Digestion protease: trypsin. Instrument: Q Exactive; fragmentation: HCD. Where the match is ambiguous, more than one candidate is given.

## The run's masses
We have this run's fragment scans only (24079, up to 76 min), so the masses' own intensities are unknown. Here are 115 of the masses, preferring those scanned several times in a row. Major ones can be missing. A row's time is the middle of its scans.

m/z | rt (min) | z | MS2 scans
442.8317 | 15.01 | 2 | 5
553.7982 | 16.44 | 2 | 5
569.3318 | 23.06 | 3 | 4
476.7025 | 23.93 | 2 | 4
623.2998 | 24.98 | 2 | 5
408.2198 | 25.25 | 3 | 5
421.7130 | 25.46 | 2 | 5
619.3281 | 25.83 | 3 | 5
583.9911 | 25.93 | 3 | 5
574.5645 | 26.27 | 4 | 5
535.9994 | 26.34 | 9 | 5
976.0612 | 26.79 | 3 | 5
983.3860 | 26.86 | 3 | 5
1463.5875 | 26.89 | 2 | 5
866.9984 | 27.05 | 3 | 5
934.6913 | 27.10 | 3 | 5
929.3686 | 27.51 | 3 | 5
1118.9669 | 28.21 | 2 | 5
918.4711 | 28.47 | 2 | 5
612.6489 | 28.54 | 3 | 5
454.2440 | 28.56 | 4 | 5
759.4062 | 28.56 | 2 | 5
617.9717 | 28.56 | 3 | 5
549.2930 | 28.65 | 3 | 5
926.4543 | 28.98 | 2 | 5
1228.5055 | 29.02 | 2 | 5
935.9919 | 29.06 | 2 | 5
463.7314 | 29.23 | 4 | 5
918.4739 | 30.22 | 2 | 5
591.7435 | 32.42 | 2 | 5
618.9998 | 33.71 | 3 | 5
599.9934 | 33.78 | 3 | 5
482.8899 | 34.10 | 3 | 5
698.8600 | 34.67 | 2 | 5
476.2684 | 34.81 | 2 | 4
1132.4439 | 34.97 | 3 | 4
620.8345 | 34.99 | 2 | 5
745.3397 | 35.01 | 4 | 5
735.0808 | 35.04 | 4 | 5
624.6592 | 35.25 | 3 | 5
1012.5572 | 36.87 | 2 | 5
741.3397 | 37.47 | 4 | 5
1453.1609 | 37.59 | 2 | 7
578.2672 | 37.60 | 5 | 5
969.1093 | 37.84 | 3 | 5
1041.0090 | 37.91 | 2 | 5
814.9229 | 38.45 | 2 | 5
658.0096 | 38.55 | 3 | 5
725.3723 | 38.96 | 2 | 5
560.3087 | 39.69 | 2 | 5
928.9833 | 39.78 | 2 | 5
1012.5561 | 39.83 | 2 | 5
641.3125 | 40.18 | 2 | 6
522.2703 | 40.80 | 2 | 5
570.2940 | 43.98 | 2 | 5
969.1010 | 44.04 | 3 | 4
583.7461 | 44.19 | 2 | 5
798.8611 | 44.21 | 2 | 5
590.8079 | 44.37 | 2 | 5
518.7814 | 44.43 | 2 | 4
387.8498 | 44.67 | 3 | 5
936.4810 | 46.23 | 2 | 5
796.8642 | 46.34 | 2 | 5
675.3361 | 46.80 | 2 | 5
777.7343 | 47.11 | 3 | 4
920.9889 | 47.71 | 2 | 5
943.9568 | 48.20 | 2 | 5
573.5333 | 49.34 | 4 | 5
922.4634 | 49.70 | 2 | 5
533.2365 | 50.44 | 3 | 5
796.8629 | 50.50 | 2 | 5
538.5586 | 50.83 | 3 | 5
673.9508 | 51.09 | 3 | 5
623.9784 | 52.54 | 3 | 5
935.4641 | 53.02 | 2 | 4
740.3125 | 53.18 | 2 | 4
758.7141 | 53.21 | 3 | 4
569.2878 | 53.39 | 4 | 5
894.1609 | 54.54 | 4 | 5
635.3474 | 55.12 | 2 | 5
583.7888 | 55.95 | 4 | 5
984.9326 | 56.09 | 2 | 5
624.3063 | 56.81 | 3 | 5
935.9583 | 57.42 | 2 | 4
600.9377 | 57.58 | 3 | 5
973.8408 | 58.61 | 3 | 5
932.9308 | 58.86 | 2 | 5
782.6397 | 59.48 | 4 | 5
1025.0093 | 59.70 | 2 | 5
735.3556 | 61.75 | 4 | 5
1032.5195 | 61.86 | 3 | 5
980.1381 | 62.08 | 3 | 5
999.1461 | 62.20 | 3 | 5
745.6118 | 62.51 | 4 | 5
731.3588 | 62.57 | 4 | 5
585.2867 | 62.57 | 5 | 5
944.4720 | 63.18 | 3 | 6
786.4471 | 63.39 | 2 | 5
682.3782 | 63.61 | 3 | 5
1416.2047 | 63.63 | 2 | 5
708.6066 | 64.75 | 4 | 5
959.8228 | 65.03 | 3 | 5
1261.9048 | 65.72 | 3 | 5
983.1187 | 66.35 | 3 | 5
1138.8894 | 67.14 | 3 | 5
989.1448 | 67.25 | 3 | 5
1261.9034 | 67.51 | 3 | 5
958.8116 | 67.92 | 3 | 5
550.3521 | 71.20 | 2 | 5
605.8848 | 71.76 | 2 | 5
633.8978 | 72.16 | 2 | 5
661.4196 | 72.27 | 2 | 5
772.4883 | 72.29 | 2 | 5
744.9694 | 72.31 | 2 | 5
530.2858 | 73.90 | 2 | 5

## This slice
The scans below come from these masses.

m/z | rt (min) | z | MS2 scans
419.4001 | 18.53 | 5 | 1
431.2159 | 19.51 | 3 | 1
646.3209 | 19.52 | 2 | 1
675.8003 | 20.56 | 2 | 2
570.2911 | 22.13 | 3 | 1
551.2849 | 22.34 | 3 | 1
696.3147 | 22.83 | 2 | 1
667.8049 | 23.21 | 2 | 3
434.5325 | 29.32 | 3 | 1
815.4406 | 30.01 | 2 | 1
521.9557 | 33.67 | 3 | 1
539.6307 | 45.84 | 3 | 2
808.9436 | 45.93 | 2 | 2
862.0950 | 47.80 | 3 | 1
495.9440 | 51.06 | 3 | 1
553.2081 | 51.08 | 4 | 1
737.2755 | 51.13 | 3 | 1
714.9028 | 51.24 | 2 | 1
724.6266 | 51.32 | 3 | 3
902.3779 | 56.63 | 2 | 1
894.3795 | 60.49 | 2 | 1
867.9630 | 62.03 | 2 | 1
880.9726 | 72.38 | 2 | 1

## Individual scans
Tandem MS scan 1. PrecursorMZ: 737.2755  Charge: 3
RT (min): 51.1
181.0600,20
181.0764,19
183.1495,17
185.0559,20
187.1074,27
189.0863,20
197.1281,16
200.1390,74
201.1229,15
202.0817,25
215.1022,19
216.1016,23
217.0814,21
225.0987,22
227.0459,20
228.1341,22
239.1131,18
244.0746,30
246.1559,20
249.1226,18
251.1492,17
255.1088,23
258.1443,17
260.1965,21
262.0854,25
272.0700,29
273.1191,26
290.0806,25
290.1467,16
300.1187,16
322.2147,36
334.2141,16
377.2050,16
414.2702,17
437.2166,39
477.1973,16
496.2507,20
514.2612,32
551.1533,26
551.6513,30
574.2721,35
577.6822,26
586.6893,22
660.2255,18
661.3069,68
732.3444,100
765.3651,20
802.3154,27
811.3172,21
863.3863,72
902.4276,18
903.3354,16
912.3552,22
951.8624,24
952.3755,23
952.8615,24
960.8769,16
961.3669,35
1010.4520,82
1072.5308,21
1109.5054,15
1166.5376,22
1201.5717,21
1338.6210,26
Ranked matches:
1) EC[Carbamidomethyl]PSDEC[Carbamidomethyl]GAGVFMASHFDR and a calcium ion in place of two protons (+37.947 Da), position not fixed by the fragments (prob. 90%)
Annotated peaks: 290.1467 y2; 437.2166 y3; 574.2721 y4; 661.3069 y5; 732.3444 y6; 863.3863 y7; 1010.4520 y8; 1109.5054 y9; 1166.5376 y10; 811.3172 y14^2; 912.3552 y16^2; 960.8769 y17^2; 290.0806 b2; 273.1191 y2-17; 802.3154 y14-18^2; 903.3354 y16-18^2; 951.8624 y17-18^2; 272.0700 b2-18; 262.0854 a2; 228.1341 internal-AGV; 300.1187 internal-PSD

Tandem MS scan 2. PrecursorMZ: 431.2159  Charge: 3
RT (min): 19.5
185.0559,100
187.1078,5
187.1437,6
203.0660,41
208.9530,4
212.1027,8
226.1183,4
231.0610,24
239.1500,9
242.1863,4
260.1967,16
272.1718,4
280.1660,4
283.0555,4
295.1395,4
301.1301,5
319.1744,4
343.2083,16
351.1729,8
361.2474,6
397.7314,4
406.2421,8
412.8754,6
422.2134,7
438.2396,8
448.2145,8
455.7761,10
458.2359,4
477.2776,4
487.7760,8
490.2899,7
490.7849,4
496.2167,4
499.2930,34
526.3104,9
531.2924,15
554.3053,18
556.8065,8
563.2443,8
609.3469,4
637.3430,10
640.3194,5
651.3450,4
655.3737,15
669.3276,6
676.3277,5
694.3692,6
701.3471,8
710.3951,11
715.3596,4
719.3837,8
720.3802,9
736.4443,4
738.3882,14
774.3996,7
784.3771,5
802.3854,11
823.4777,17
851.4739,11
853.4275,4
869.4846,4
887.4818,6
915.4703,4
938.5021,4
Ranked matches:
1) DDSVRPNM[Oxidation]TLK (prob. 99%)
Annotated peaks: 260.1967 y2; 361.2474 y3; 438.2396 y7^2; 487.7760 y8^2; 531.2924 y9^2; 231.0610 b2; 242.1863 y2-18; 655.3737 y6-64; 406.2421 y7-64^2; 455.7761 y8-64^2; 499.2930 y9-64^2; 203.0660 a2

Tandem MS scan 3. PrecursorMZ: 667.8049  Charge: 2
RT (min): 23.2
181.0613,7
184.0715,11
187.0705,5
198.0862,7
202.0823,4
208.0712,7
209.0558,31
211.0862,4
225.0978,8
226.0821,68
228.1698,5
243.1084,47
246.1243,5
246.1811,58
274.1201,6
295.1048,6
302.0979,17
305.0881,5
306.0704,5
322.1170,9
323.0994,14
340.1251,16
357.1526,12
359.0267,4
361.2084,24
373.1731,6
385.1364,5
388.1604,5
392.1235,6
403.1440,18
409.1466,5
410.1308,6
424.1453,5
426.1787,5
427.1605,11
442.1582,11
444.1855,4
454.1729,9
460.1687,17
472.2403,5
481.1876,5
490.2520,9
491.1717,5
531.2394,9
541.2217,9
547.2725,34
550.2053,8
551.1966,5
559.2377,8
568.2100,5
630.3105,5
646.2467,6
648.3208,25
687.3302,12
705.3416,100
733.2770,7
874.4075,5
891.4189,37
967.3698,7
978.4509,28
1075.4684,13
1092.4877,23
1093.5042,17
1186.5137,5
Ranked matches:
1) NQNSWGTGEDVK (prob. 99%)
Annotated peaks: 246.1811 y2; 361.2084 y3; 490.2520 y4; 547.2725 y5; 648.3208 y6; 705.3416 y7; 891.4189 y8; 978.4509 y9; 1092.4877 y10; 243.1084 b2; 357.1526 b3; 444.1855 b4; 228.1698 y2-18; 472.2403 y4-18; 630.3105 y6-18; 687.3302 y7-18; 1075.4684 y10-17; 225.0978 b2-18; 226.0821 b2-17; 340.1251 b3-17; 426.1787 b4-18; 427.1605 b4-17; 184.0715 internal-NS-18; 187.0705 internal-GE; 202.0823 internal-NS; 246.1243 internal-SW-28; 274.1201 internal-SW; 302.0979 internal-GED; 388.1604 internal-NSW; 403.1440 internal-TGED

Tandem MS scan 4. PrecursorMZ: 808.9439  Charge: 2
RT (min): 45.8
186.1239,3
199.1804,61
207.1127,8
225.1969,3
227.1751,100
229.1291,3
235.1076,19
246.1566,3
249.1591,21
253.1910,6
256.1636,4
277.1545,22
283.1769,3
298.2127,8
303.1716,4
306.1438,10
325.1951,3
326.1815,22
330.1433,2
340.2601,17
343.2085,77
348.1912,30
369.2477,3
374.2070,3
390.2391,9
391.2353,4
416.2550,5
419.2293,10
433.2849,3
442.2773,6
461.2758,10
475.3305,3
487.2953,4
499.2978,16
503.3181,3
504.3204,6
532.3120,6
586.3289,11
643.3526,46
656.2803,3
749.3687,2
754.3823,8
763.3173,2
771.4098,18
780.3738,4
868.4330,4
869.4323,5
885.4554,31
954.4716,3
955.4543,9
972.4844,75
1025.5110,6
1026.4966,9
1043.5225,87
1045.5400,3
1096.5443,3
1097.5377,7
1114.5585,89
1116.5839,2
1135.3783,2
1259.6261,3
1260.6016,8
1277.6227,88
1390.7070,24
Ranked matches:
1) LLIYAASNQGSGVPAR (prob. 99%)
Annotated peaks: 246.1566 y2; 343.2085 y3; 442.2773 y4; 499.2978 y5; 586.3289 y6; 643.3526 y7; 771.4098 y8; 885.4554 y9; 972.4844 y10; 1043.5225 y11; 1114.5585 y12; 1277.6227 y13; 1390.7070 y14; 227.1751 b2; 340.2601 b3; 503.3181 b4; 229.1291 y2-17; 325.1951 y3-18; 326.1815 y3-17; 754.3823 y8-17; 868.4330 y9-17; 954.4716 y10-18; 955.4543 y10-17; 1025.5110 y11-18; 1026.4966 y11-17; 1096.5443 y12-18; 1097.5377 y12-17; 1260.6016 y13-17; 199.1804 a2; 475.3305 a4; 207.1127 internal-YA-28; 235.1076 internal-YA; 249.1591 internal-IY-28; 277.1545 internal-IY; 306.1438 internal-YAA; 330.1433 internal-SNQ; 348.1912 internal-IYA; 390.2391 internal-LIY; 419.2293 internal-IYAA; 461.2758 internal-LIYA; 869.4323 y9-17+i

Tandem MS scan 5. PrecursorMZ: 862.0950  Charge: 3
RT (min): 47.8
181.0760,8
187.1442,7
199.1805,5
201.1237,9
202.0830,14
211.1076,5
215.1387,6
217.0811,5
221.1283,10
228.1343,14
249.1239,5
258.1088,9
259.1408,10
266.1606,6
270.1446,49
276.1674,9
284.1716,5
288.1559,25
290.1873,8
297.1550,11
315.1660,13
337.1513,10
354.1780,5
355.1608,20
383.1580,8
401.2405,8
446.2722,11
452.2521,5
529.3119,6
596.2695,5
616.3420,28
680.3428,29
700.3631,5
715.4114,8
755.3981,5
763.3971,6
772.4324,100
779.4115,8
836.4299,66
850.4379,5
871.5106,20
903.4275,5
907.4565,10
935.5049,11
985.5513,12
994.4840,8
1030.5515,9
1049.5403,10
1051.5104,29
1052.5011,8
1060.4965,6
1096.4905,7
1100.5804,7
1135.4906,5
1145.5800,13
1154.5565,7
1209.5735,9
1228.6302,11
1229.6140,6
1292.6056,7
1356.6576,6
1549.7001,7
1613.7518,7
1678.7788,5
Ranked matches:
1) SSIINSLKQEQM[Oxidation]C[Carbamidomethyl]NVGVSM[Oxidation]GLTR (prob. 99%)
Annotated peaks: 276.1674 y2; 446.2722 y4; 297.1550 y5^2; 680.3428 y6; 779.4115 y7; 836.4299 y8; 935.5049 y9; 1049.5403 y10; 1209.5735 y11; 288.1559 b3; 401.2405 b4; 715.4114 b7; 1100.5804 b10; 903.4275 b16^2; 259.1408 y2-17; 529.3119 y5-64; 616.3420 y6-64; 772.4324 y8-64; 1145.5800 y11-64; 1292.6056 y12-64; 270.1446 b3-18; 315.1660 internal-INS

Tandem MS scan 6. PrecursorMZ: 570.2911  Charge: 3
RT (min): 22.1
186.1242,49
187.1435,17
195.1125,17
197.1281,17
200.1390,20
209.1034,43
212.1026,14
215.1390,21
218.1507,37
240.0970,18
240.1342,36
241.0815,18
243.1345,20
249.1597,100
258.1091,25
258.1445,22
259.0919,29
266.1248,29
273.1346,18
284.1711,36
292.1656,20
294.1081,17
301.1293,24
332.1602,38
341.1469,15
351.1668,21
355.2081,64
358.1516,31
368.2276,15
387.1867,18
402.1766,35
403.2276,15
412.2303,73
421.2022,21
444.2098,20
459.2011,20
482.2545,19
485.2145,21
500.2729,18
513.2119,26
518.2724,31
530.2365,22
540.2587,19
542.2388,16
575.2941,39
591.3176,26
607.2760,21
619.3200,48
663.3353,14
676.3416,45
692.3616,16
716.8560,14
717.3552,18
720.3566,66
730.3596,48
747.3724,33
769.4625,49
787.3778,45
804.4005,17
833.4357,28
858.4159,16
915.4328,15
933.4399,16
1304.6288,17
Ranked matches:
1) LYKEELEQTYH[Carbamidomethyl]AK (prob. 50%)
2) LYK[Carbamidomethyl]EELEQTYHAK (prob. 10%)
3) LYKE[Carbamidomethyl]ELEQTYHAK (prob. 5%)
Annotated peaks, assuming the first: 218.1507 y2; 412.2303 y3; 575.2941 y4; 676.3416 y5; 804.4005 y6; 933.4399 y7; 716.8560 y11^2; 663.3353 b5; 200.1390 y2-18; 787.3778 y6-17; 915.4328 y7-18; 249.1597 a2; 387.1867 internal-KEE; 459.2011 internal-TYH[Carbamidomethyl]; 500.2729 internal-KEEL; 530.2365 internal-TYH[Carbamidomethyl]A; 717.3552 y11^2+i

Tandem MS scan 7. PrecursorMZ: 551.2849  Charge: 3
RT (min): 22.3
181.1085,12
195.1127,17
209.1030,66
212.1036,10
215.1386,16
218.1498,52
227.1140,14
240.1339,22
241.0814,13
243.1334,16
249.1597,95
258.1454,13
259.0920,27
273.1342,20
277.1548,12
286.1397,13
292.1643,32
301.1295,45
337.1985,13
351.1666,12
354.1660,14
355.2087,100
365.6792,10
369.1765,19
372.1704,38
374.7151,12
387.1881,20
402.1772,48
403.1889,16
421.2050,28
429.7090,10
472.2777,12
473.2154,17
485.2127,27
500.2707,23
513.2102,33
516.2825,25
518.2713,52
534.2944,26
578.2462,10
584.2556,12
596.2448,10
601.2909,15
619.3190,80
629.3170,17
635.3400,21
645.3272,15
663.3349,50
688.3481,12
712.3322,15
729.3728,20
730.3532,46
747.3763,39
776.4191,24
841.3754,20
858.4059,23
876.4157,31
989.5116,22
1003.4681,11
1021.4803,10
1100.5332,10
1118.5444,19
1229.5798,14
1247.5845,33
Ranked matches:
1) LYKEELEQTYHAK (prob. 99%)
Annotated peaks: 218.1498 y2; 355.2087 y3; 518.2713 y4; 619.3190 y5; 747.3763 y6; 876.4157 y7; 989.5116 y8; 1118.5444 y9; 1247.5845 y10; 688.3481 y11^2; 277.1548 b2; 534.2944 b4; 663.3349 b5; 776.4191 b6; 337.1985 y3-18; 729.3728 y6-18; 730.3532 y6-17; 365.6792 y6-17^2; 858.4059 y7-18; 429.7090 y7-18^2; 1100.5332 y9-18; 1229.5798 y10-18; 516.2825 b4-18; 645.3272 b5-18; 249.1597 a2; 635.3400 a5; 181.1085 internal-HA-28; 209.1030 internal-HA; 215.1386 internal-EL-28; 240.1339 internal-KE-18; 241.0814 internal-EE-18; 243.1334 internal-EL; 258.1454 internal-KE; 259.0920 internal-EE; 273.1342 internal-YH-28; 292.1643 internal-YK; 301.1295 internal-YH; 369.1765 internal-KEE-18; 387.1881 internal-KEE; 402.1772 internal-TYH; 421.2050 internal-YKE; 473.2154 internal-TYHA; 500.2707 internal-KEEL

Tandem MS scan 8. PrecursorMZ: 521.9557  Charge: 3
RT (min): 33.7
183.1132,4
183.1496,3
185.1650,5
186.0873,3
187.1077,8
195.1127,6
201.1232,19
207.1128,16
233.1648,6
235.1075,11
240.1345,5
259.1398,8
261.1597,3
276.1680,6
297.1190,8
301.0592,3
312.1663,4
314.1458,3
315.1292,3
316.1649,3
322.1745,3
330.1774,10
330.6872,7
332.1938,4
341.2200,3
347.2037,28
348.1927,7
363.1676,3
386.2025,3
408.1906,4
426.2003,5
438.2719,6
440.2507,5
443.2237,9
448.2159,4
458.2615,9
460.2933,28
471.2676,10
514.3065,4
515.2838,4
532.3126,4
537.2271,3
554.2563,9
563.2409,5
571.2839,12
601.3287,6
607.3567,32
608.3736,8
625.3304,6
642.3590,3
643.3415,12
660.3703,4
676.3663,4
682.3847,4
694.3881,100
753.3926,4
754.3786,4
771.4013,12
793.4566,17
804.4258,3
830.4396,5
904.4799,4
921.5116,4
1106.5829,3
Ranked matches:
1) SLKEGQQVSFIATR (prob. 99%)
Annotated peaks: 276.1680 y2; 347.2037 y3; 460.2933 y4; 607.3567 y5; 694.3881 y6; 793.4566 y7; 921.5116 y8; 201.1232 b2; 458.2615 b4; 515.2838 b5; 643.3415 b6; 322.1745 b6^2; 771.4013 b7; 386.2025 b7^2; 259.1398 y2-17; 330.1774 y3-17; 904.4799 y8-17; 183.1132 b2-18; 440.2507 b4-18; 625.3304 b6-18; 753.3926 b7-18; 754.3786 b7-17; 186.0873 internal-GQ; 187.1077 internal-VS; 207.1128 internal-SF-28; 233.1648 internal-FI-28; 235.1075 internal-SF; 261.1597 internal-FI; 297.1190 internal-EGQ-18; 314.1458 internal-GQQ; 315.1292 internal-EGQ; 348.1927 internal-SFI; 443.2237 internal-KEGQ

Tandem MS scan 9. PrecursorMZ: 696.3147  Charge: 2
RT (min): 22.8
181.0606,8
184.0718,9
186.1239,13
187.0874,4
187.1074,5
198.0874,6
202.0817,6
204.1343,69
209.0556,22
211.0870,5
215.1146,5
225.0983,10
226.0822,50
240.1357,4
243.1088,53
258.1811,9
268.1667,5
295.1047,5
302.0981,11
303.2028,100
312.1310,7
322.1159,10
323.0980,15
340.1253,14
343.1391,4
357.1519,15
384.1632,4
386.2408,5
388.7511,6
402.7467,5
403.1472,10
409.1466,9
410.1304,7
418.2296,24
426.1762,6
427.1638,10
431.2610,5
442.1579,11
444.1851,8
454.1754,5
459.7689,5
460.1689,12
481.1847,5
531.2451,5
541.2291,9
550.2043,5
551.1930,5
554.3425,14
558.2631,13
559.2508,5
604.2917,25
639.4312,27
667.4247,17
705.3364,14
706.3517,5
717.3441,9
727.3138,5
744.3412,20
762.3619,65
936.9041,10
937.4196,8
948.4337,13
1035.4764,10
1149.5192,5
Ranked matches: none found

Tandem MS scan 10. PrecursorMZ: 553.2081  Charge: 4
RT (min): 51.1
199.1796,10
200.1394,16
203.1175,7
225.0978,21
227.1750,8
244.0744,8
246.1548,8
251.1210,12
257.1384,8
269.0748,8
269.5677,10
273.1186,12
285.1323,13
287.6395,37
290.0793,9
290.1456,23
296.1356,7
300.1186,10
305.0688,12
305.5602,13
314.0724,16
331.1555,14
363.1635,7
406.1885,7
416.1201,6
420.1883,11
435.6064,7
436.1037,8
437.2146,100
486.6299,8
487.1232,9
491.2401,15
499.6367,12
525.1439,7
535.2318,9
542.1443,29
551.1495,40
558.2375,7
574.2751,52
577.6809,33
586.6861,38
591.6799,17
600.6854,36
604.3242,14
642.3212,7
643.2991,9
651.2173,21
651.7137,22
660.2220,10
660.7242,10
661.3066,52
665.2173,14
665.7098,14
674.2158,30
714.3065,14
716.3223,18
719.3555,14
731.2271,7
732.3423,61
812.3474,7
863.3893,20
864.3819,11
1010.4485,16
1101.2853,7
The same neutral mass as scan 1, at another charge and at about the same time. A modification may sit on another residue here, which would move the fragments between the two sites. Recurring here: that scan's b2, y2, y3, y4, y5, y6, y7 and y8.
Ranked matches:
1) EC[Carbamidomethyl]PSDEC[Carbamidomethyl]GAGVFMASHFDR and a calcium ion in place of two protons (+37.947 Da), position not fixed by the fragments (prob. 90%)
Annotated peaks: 290.1456 y2; 437.2146 y3; 574.2751 y4; 287.6395 y4^2; 661.3066 y5; 331.1555 y5^2; 732.3423 y6; 863.3893 y7; 1010.4485 y8; 290.0793 b2; 1101.2853 b10; 273.1186 y2-17; 420.1883 y3-17; 643.2991 y5-18; 296.1356 internal-ASH

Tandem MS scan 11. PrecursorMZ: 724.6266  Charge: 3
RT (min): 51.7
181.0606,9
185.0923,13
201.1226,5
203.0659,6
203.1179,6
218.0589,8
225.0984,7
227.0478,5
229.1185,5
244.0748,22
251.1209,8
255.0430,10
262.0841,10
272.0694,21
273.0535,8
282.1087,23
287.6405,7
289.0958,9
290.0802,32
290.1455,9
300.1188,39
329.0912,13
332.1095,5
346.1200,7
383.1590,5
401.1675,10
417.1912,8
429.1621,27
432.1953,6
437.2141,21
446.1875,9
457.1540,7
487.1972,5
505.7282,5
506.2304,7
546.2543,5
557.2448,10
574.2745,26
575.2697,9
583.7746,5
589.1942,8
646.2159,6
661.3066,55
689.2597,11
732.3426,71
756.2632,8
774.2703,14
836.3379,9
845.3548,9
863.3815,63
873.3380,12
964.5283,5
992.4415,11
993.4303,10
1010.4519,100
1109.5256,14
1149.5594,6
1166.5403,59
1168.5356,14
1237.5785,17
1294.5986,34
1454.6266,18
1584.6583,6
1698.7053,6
Compared with scan 10, the neutral mass is about 37.95 Da lighter. The peaks in common include that scan's y2, y3, y4, y4^2, y5, y6, y7 and y8.
Ranked matches:
1) EC[Carbamidomethyl]PSDEC[Carbamidomethyl]GAGVFMASHFDR (prob. 99%)
Annotated peaks: 290.1455 y2; 437.2141 y3; 574.2745 y4; 287.6405 y4^2; 661.3066 y5; 732.3426 y6; 863.3815 y7; 432.1953 y7^2; 1010.4519 y8; 505.7282 y8^2; 1109.5256 y9; 1166.5403 y10; 583.7746 y10^2; 1237.5785 y11; 1294.5986 y12; 1454.6266 y13; 1698.7053 y15; 290.0802 b2; 589.1942 b5; 557.2448 y4-17; 992.4415 y8-18; 993.4303 y8-17; 546.2543 y9-18^2; 272.0694 b2-18; 262.0841 a2; 185.0923 internal-PS; 203.0659 internal-SD; 218.0589 internal-C[Carbamidomethyl]G; 225.0984 internal-SH; 282.1087 internal-PSD-18; 289.0958 internal-C[Carbamidomethyl]GA; 300.1188 internal-PSD; 332.1095 internal-SDE; 346.1200 internal-C[Carbamidomethyl]GAG; 429.1621 internal-PSDE; 487.1972 internal-SHFD; 646.2159 internal-PSDEC[Carbamidomethyl]G

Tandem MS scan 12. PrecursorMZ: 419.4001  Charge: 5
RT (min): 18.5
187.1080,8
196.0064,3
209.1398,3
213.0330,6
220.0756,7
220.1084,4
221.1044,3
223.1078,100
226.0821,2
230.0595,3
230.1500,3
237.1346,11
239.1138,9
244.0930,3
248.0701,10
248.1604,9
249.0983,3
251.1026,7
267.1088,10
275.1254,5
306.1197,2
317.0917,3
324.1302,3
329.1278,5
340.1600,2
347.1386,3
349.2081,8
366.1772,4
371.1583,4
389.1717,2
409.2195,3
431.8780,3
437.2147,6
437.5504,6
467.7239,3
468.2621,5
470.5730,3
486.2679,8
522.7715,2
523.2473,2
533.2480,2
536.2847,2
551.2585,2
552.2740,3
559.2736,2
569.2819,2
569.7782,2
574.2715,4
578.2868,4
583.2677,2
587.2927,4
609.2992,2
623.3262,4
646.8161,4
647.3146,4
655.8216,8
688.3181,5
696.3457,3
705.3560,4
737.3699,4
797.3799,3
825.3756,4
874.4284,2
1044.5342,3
Ranked matches:
1) SYSC[Carbamidomethyl]SVVHEGLHNHHTTK (prob. 99%)
Annotated peaks: 248.1604 y2; 349.2081 y3; 486.2679 y4; 623.3262 y5; 737.3699 y6; 874.4284 y7; 1044.5342 y9; 522.7715 y9^2; 587.2927 y10^2; 655.8216 y11^2; 437.5504 y11^3; 705.3560 y12^2; 470.5730 y12^3; 251.1026 b2; 230.1500 y2-18; 468.2621 y4-18; 578.2868 y10-18^2; 646.8161 y11-18^2; 647.3146 y11-17^2; 696.3457 y12-18^2; 223.1078 a2; 187.1080 internal-SV; 209.1398 internal-VH-28; 220.0756 internal-SC[Carbamidomethyl]-28; 221.1044 internal-HT-18; 230.0595 internal-SC[Carbamidomethyl]-18; 237.1346 internal-VH; 239.1138 internal-HT; 248.0701 internal-SC[Carbamidomethyl]; 249.0983 internal-HE-18; 267.1088 internal-HE; 275.1254 internal-HH; 306.1197 internal-HEG-18; 324.1302 internal-HEG; 329.1278 internal-C[Carbamidomethyl]SV-18; 340.1600 internal-HTT; 347.1386 internal-C[Carbamidomethyl]SV; 366.1772 internal-VHE; 389.1717 internal-HNH; 437.2147 internal-HEGL

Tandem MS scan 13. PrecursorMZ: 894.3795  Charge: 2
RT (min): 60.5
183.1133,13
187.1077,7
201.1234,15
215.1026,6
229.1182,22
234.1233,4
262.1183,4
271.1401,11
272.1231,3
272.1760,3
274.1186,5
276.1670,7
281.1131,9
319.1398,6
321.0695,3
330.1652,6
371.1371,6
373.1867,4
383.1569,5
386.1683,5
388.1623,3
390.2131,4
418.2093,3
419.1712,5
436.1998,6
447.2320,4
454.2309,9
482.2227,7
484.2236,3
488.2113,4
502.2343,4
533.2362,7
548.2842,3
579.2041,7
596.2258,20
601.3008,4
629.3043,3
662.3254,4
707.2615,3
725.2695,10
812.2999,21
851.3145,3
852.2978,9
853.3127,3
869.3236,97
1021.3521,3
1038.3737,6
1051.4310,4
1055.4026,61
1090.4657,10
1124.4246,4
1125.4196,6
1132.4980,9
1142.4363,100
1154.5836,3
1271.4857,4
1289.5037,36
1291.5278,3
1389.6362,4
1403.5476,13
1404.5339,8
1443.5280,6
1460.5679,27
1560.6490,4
Ranked matches:
1) LDVGNFSWGSEC[Carbamidomethyl]C[Carbamidomethyl]TR (prob. 99%)
Annotated peaks: 276.1670 y2; 436.1998 y3; 596.2258 y4; 725.2695 y5; 812.2999 y6; 869.3236 y7; 1055.4026 y8; 1142.4363 y9; 1289.5037 y10; 1403.5476 y11; 1460.5679 y12; 229.1182 b2; 419.1712 y3-17; 579.2041 y4-17; 707.2615 y5-18; 851.3145 y7-18; 852.2978 y7-17; 1038.3737 y8-17; 1124.4246 y9-18; 1271.4857 y10-18; 482.2227 b5-17; 201.1234 a2; 187.1077 internal-DV-28; 215.1026 internal-DV; 234.1233 internal-NF-28; 262.1183 internal-NF; 271.1401 internal-VGN; 272.1231 internal-DVG; 274.1186 internal-SW; 319.1398 internal-GNF; 321.0695 internal-C[Carbamidomethyl]C[Carbamidomethyl]; 386.1683 internal-DVGN; 418.2093 internal-VGNF

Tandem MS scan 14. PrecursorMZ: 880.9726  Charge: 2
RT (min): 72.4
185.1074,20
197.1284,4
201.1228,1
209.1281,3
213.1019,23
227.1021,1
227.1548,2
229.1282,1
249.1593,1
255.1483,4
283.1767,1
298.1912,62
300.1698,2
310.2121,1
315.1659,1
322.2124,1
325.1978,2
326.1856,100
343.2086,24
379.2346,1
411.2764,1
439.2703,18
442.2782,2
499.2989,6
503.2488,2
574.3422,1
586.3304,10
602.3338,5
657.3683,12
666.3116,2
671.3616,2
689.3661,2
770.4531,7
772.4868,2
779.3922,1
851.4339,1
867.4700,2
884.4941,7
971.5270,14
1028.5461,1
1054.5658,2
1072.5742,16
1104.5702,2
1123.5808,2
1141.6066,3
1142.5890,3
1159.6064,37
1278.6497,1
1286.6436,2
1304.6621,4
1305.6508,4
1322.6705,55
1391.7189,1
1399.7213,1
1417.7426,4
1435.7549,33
Ranked matches:
1) [Delta:H(2)C(2)]-LWIYSTSNLASGVPAR (prob. 80%)
Annotated peaks: 343.2086 y3; 442.2782 y4; 499.2989 y5; 586.3304 y6; 657.3683 y7; 770.4531 y8; 884.4941 y9; 971.5270 y10; 1072.5742 y11; 1159.6064 y12; 1322.6705 y13; 1435.7549 y14; 326.1856 b2; 439.2703 b3; 602.3338 b4; 689.3661 b5; 1104.5702 b9; 229.1282 y2-17; 325.1978 y3-18; 867.4700 y9-17; 1054.5658 y11-18; 1141.6066 y12-18; 1142.5890 y12-17; 1304.6621 y13-18; 1305.6508 y13-17; 1417.7426 y14-18; 671.3616 b5-18; 298.1912 a2; 411.2764 a3; 574.3422 a4; 197.1284 internal-VP; 300.1698 internal-WI; 315.1659 internal-SNL

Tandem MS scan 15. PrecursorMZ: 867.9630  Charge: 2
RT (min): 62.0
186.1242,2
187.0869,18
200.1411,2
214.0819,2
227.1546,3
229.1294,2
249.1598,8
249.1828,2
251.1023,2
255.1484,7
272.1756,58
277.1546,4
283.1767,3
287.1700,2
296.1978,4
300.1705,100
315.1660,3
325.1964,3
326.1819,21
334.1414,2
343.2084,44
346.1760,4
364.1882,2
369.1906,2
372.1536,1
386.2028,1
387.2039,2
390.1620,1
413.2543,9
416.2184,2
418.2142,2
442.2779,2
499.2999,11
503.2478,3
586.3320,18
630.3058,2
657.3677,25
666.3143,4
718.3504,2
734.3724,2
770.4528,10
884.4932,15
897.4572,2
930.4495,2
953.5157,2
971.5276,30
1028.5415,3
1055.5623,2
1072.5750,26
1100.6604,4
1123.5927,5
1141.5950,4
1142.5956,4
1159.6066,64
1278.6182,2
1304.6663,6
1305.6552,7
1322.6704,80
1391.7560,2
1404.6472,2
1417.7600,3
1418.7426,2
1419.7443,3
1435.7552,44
Ranked matches:
1) LWIYSTSNLASGVPAR (prob. 99%)
Annotated peaks: 343.2084 y3; 442.2779 y4; 499.2999 y5; 586.3320 y6; 657.3677 y7; 770.4528 y8; 884.4932 y9; 971.5276 y10; 1072.5750 y11; 1159.6066 y12; 1322.6704 y13; 1435.7552 y14; 300.1705 b2; 413.2543 b3; 229.1294 y2-17; 325.1964 y3-18; 326.1819 y3-17; 953.5157 y10-18; 1141.5950 y12-18; 1304.6663 y13-18; 1305.6552 y13-17; 272.1756 a2; 249.1598 internal-IY-28; 251.1023 internal-YS; 277.1546 internal-IY; 315.1660 internal-SNL; 346.1760 internal-IYS-18; 364.1882 internal-IYS; 386.2028 internal-SNLA; 390.1620 internal-STSN; 1142.5956 y12-18+i

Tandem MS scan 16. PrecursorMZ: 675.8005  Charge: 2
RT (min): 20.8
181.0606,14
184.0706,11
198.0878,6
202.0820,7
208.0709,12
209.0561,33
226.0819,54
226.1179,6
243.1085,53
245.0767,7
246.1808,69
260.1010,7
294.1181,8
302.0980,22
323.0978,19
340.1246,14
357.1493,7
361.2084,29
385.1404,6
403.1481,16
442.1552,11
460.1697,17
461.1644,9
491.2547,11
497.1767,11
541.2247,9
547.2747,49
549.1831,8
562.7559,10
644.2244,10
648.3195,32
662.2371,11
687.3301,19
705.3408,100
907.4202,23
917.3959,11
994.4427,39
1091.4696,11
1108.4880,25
Against scan 3, the neutral mass is about 15.99 Da heavier. Shared peaks include that scan's b2, b3, y2, y3, y5, y6 and y7. Moved by the same mass: that scan's y8 to 907.4202, y9 to 994.4427, y10 to 1108.4880.
Ranked matches:
1) NQNSW[Oxidation]GTGEDVK (prob. 75%)
Annotated peaks: 246.1808 y2; 361.2084 y3; 547.2747 y5; 648.3195 y6; 705.3408 y7; 907.4202 y8; 994.4427 y9; 1108.4880 y10; 243.1085 b2; 357.1493 b3; 687.3301 y7-18; 1091.4696 y10-17; 226.0819 b2-17; 340.1246 b3-17; 184.0706 internal-NS-18; 202.0820 internal-NS; 245.0767 internal-ED; 260.1010 internal-W[Oxidation]G; 302.0980 internal-GED; 403.1481 internal-TGED

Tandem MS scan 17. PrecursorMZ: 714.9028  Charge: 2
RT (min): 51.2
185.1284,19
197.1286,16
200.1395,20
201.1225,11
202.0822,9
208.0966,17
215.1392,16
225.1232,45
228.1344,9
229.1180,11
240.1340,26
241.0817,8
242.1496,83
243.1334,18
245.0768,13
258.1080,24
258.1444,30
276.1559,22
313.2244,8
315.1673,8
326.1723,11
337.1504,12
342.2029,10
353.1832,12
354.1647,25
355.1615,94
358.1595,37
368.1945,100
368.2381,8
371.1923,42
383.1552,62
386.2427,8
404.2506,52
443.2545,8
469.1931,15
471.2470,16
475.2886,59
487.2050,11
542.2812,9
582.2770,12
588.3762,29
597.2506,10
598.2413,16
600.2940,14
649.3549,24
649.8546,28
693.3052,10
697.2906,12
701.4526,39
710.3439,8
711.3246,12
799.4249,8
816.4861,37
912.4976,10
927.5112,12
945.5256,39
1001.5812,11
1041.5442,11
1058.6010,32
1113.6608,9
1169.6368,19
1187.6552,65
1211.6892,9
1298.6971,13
Ranked matches:
1) IQELEDLLAKEK (prob. 99%)
Annotated peaks: 276.1559 y2; 404.2506 y3; 475.2886 y4; 588.3762 y5; 701.4526 y6; 816.4861 y7; 945.5256 y8; 1058.6010 y9; 1187.6552 y10; 242.1496 b2; 371.1923 b3; 258.1444 y2-18; 386.2427 y3-18; 927.5112 y8-18; 1169.6368 y10-18; 1298.6971 y11-17; 649.3549 y11-18^2; 649.8546 y11-17^2; 225.1232 b2-17; 353.1832 b3-18; 354.1647 b3-17; 710.3439 b6-18; 711.3246 b6-17; 185.1284 internal-LA; 200.1395 internal-AK; 201.1225 internal-DL-28; 215.1392 internal-EL-28; 229.1180 internal-DL; 243.1334 internal-EL; 245.0768 internal-ED; 258.1080 internal-QE; 313.2244 internal-LAK; 342.2029 internal-DLL; 358.1595 internal-LED; 471.2470 internal-LEDL; 487.2050 internal-ELED

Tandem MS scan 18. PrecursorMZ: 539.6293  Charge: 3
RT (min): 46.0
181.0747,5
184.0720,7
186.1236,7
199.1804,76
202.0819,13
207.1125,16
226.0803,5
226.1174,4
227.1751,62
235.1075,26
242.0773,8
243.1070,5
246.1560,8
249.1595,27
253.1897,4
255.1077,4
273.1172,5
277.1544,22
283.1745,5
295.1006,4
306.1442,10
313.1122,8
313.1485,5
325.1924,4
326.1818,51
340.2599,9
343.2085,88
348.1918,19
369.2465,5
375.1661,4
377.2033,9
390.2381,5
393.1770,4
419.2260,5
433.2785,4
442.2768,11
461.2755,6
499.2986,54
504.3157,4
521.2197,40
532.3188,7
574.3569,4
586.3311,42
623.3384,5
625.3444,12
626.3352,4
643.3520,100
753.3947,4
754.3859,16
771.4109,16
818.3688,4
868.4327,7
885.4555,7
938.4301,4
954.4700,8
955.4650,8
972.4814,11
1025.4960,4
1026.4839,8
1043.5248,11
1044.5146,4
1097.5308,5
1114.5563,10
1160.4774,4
The same neutral mass as scan 4, at another charge and at about the same time. Shared peaks include scan 4's y5, y6, y7, y8, y9, y10, y11 and y12.
Ranked matches:
1) LLIYAASNQGSGVPAR (prob. 99%)
Annotated peaks: 246.1560 y2; 343.2085 y3; 442.2768 y4; 499.2986 y5; 586.3311 y6; 643.3520 y7; 771.4109 y8; 885.4555 y9; 972.4814 y10; 1043.5248 y11; 1114.5563 y12; 227.1751 b2; 340.2599 b3; 574.3569 b5; 326.1818 y3-17; 625.3444 y7-18; 753.3947 y8-18; 754.3859 y8-17; 377.2033 y8-18^2; 868.4327 y9-17; 954.4700 y10-18; 955.4650 y10-17; 1097.5308 y12-17; 199.1804 a2; 184.0720 internal-SN-18; 202.0819 internal-SN; 207.1125 internal-YA-28; 235.1075 internal-YA; 243.1070 internal-NQ; 249.1595 internal-IY-28; 255.1077 internal-ASN-18; 273.1172 internal-ASN; 277.1544 internal-IY; 306.1442 internal-YAA; 348.1918 internal-IYA; 390.2381 internal-LIY; 393.1770 internal-YAAS; 419.2260 internal-IYAA; 461.2755 internal-LIYA

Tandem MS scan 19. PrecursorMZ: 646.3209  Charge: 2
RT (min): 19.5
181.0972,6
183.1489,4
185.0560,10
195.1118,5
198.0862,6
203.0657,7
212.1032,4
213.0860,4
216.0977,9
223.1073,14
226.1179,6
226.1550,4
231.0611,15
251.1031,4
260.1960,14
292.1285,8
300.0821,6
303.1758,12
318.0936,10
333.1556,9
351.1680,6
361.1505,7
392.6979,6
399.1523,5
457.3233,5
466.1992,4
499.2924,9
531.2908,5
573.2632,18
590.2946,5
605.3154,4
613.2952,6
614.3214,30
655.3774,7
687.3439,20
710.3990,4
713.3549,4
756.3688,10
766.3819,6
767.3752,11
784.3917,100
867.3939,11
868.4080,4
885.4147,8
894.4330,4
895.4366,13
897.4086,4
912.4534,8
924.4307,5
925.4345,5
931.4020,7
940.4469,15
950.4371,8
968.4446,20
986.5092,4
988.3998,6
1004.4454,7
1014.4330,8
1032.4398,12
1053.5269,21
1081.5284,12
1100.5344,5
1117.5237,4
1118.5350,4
Same neutral mass as scan 2, at another charge and at about the same time. The peaks in common include that scan's b2, y2 and y9^2.
Ranked matches:
1) DDSVRPNM[Oxidation]TLK (prob. 98%)
Annotated peaks: 260.1960 y2; 531.2908 y9^2; 231.0611 b2; 318.0936 b3; 573.2632 b5; 931.4020 b8; 466.1992 b8^2; 1032.4398 b9; 655.3774 y6-64; 499.2924 y9-64^2; 300.0821 b3-18; 399.1523 b4-18; 867.3939 b8-64; 968.4446 b9-64; 1014.4330 b9-18; 1081.5284 b10-64; 203.0657 a2; 1004.4454 a9; 614.3214 prec-64^2
Probable co-eluting peptide: GASYQPPASEQR (2+, m/z 645.81): 216.0977 b3; 303.1758 y2; 687.3439 y6; 784.3917 y7; 912.4534 y8

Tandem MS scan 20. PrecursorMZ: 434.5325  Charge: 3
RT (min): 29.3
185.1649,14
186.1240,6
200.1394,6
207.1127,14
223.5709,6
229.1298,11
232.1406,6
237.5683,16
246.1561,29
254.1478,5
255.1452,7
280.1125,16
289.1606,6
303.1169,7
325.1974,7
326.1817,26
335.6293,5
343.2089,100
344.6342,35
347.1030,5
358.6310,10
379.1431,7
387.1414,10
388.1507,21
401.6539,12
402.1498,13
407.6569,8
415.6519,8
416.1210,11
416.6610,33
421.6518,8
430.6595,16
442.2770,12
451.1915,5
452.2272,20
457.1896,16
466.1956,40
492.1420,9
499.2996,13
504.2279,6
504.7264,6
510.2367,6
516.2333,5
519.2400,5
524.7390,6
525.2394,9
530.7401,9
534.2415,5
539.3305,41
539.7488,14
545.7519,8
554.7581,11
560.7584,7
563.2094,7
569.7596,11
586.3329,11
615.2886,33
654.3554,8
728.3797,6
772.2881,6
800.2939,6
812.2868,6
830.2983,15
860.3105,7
Ranked matches:
1) YASNLESGVPAR and a calcium ion in place of two protons (+37.947 Da), position not fixed by the fragments (prob. 90%)
Annotated peaks: 246.1561 y2; 343.2089 y3; 442.2770 y4; 499.2996 y5; 586.3329 y6; 534.2415 y10^2; 569.7596 y11^2; 860.3105 b8; 229.1298 y2-17; 325.1974 y3-18; 326.1817 y3-17; 525.2394 y10-18^2; 560.7584 y11-18^2; 207.1127 a2; 254.1478 internal-GVP

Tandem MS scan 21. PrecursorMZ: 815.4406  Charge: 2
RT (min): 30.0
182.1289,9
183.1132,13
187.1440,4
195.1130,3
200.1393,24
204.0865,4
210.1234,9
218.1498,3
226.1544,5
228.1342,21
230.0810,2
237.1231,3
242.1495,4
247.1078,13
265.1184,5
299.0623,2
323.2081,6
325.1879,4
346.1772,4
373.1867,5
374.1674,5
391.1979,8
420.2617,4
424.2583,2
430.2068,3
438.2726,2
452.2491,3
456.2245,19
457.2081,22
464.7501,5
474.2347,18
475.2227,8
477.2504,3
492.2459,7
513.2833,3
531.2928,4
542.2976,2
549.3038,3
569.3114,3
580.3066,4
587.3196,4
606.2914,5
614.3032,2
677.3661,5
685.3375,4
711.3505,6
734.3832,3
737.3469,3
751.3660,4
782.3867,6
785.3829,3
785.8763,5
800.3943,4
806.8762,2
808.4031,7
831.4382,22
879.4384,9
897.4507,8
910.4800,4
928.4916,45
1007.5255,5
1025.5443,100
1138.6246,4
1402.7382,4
Ranked matches:
1) QVYTIPPPKEQMAK (prob. 99%)
Annotated peaks: 218.1498 y2; 477.2504 y4; 606.2914 y5; 734.3832 y6; 831.4382 y7; 928.4916 y8; 464.7501 y8^2; 1025.5443 y9; 1138.6246 y10; 1402.7382 y12; 228.1342 b2; 391.1979 b3; 492.2459 b4; 910.4800 y8-18; 1007.5255 y9-18; 210.1234 b2-18; 373.1867 b3-18; 374.1674 b3-17; 474.2347 b4-18; 475.2227 b4-17; 587.3196 b5-18; 200.1393 a2; 195.1130 internal-PP; 226.1544 internal-PK; 237.1231 internal-YT-28; 247.1078 internal-YT-18; 265.1184 internal-YT; 323.2081 internal-PPK; 420.2617 internal-PPPK; 452.2491 internal-PPKE; 549.3038 internal-PPPKE; 580.3066 internal-PPKEQ; 677.3661 internal-PPPKEQ; 685.3375 internal-PKEQMA; 711.3505 internal-PPKEQM

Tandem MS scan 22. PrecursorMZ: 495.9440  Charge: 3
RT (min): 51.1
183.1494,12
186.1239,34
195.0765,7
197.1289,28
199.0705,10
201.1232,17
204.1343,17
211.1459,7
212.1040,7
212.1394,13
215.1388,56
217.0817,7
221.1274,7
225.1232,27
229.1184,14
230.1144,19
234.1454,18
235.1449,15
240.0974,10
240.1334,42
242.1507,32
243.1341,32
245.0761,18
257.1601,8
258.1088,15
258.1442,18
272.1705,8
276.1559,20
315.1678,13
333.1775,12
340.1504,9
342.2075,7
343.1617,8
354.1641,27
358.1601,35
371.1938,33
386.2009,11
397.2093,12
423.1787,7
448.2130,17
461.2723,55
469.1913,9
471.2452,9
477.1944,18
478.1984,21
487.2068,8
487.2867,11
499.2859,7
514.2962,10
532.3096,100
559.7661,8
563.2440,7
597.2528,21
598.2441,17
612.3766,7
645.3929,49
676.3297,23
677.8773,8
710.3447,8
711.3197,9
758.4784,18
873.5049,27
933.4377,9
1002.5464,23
Ranked matches:
1) IQELEDLLAKEK[Carbamidomethyl] (prob. 40%)
2) IQELEDLLAK[Carbamidomethyl]EK (prob. 30%)
3) IQELEDLLAKE[Carbamidomethyl]K (prob. 5%)
Annotated peaks, assuming the first: 204.1343 y1; 333.1775 y2; 461.2723 y3; 532.3096 y4; 645.3929 y5; 758.4784 y6; 873.5049 y7; 1002.5464 y8; 242.1507 b2; 371.1938 b3; 186.1239 y1-18; 315.1678 y2-18; 514.2962 y4-18; 258.1442 y4-17^2; 225.1232 b2-17; 354.1641 b3-17; 711.3197 b6-17; 201.1232 internal-DL-28; 215.1388 internal-EL-28; 217.0817 internal-ED-28; 229.1184 internal-DL; 230.1144 internal-QE-28; 240.0974 internal-QE-18; 243.1341 internal-EL; 245.0761 internal-ED; 258.1088 internal-QE; 340.1504 internal-LED-18; 358.1601 internal-LED; 471.2452 internal-LEDL; 487.2068 internal-ELED

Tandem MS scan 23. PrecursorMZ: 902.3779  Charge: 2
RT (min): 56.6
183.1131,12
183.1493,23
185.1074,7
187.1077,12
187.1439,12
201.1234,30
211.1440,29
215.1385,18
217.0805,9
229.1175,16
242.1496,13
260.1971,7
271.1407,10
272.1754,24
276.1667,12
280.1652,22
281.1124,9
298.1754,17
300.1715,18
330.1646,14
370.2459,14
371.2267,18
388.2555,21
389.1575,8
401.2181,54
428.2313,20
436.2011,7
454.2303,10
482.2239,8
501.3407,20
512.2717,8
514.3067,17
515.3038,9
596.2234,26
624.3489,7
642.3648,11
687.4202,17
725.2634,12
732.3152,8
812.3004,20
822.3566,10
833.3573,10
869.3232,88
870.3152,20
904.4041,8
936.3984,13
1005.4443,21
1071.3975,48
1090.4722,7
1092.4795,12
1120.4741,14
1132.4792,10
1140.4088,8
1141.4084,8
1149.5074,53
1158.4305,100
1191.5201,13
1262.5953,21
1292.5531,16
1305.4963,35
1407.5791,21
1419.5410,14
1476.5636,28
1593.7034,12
Compared with scan 13, this peptide measures about 16.00 Da heavier. Recurring here: that scan's b2, y2, y3, y4, y5, y6 and y7. Moved by the same mass: scan 13's y8 to 1071.3975, y9 to 1158.4305, y10 to 1305.4963, y11 to 1419.5410, y12 to 1476.5636.
Ranked matches:
1) LDVGNFSW[Oxidation]GSEC[Carbamidomethyl]C[Carbamidomethyl]TR (prob. 90%)
Annotated peaks: 276.1667 y2; 436.2011 y3; 596.2234 y4; 725.2634 y5; 812.3004 y6; 869.3232 y7; 1071.3975 y8; 1158.4305 y9; 1305.4963 y10; 1419.5410 y11; 1476.5636 y12; 229.1175 b2; 1140.4088 y9-18; 1141.4084 y9-17; 482.2239 b5-17; 201.1234 a2; 271.1407 internal-VGN

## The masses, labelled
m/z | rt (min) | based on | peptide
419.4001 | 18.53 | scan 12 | SYSC[Carbamidomethyl]SVVHEGLHNHHTTK
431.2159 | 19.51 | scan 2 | DDSVRPNM[Oxidation]TLK
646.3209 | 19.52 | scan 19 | DDSVRPNM[Oxidation]TLK
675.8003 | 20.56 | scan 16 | NQNSW[Oxidation]GTGEDVK (uncertain)
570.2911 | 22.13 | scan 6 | LYKEELEQTYH[Carbamidomethyl]AK (only a guess)
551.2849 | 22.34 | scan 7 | LYKEELEQTYHAK
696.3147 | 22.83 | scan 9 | unknown
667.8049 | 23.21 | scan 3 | NQNSWGTGEDVK
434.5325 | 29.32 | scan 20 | YASNLESGVPAR and a calcium ion in place of two protons (+37.947 Da), position not fixed by the fragments
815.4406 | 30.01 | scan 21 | QVYTIPPPKEQMAK
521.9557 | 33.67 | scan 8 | SLKEGQQVSFIATR
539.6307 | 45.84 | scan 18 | LLIYAASNQGSGVPAR
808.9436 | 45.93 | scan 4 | LLIYAASNQGSGVPAR
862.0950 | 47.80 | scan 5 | SSIINSLKQEQM[Oxidation]C[Carbamidomethyl]NVGVSM[Oxidation]GLTR
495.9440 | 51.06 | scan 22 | IQELEDLLAKEK[Carbamidomethyl] (only a guess)
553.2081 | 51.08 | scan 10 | EC[Carbamidomethyl]PSDEC[Carbamidomethyl]GAGVFMASHFDR and a calcium ion in place of two protons (+37.947 Da), position not fixed by the fragments
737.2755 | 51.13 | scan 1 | EC[Carbamidomethyl]PSDEC[Carbamidomethyl]GAGVFMASHFDR, carrying a calcium ion in place of two protons (+37.947 Da) at an undetermined site
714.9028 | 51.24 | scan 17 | IQELEDLLAKEK
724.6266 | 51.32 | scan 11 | EC[Carbamidomethyl]PSDEC[Carbamidomethyl]GAGVFMASHFDR
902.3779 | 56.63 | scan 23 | LDVGNFSW[Oxidation]GSEC[Carbamidomethyl]C[Carbamidomethyl]TR
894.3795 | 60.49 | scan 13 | LDVGNFSWGSEC[Carbamidomethyl]C[Carbamidomethyl]TR
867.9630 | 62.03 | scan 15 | LWIYSTSNLASGVPAR
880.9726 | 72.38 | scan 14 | [Delta:H(2)C(2)]-LWIYSTSNLASGVPAR (uncertain)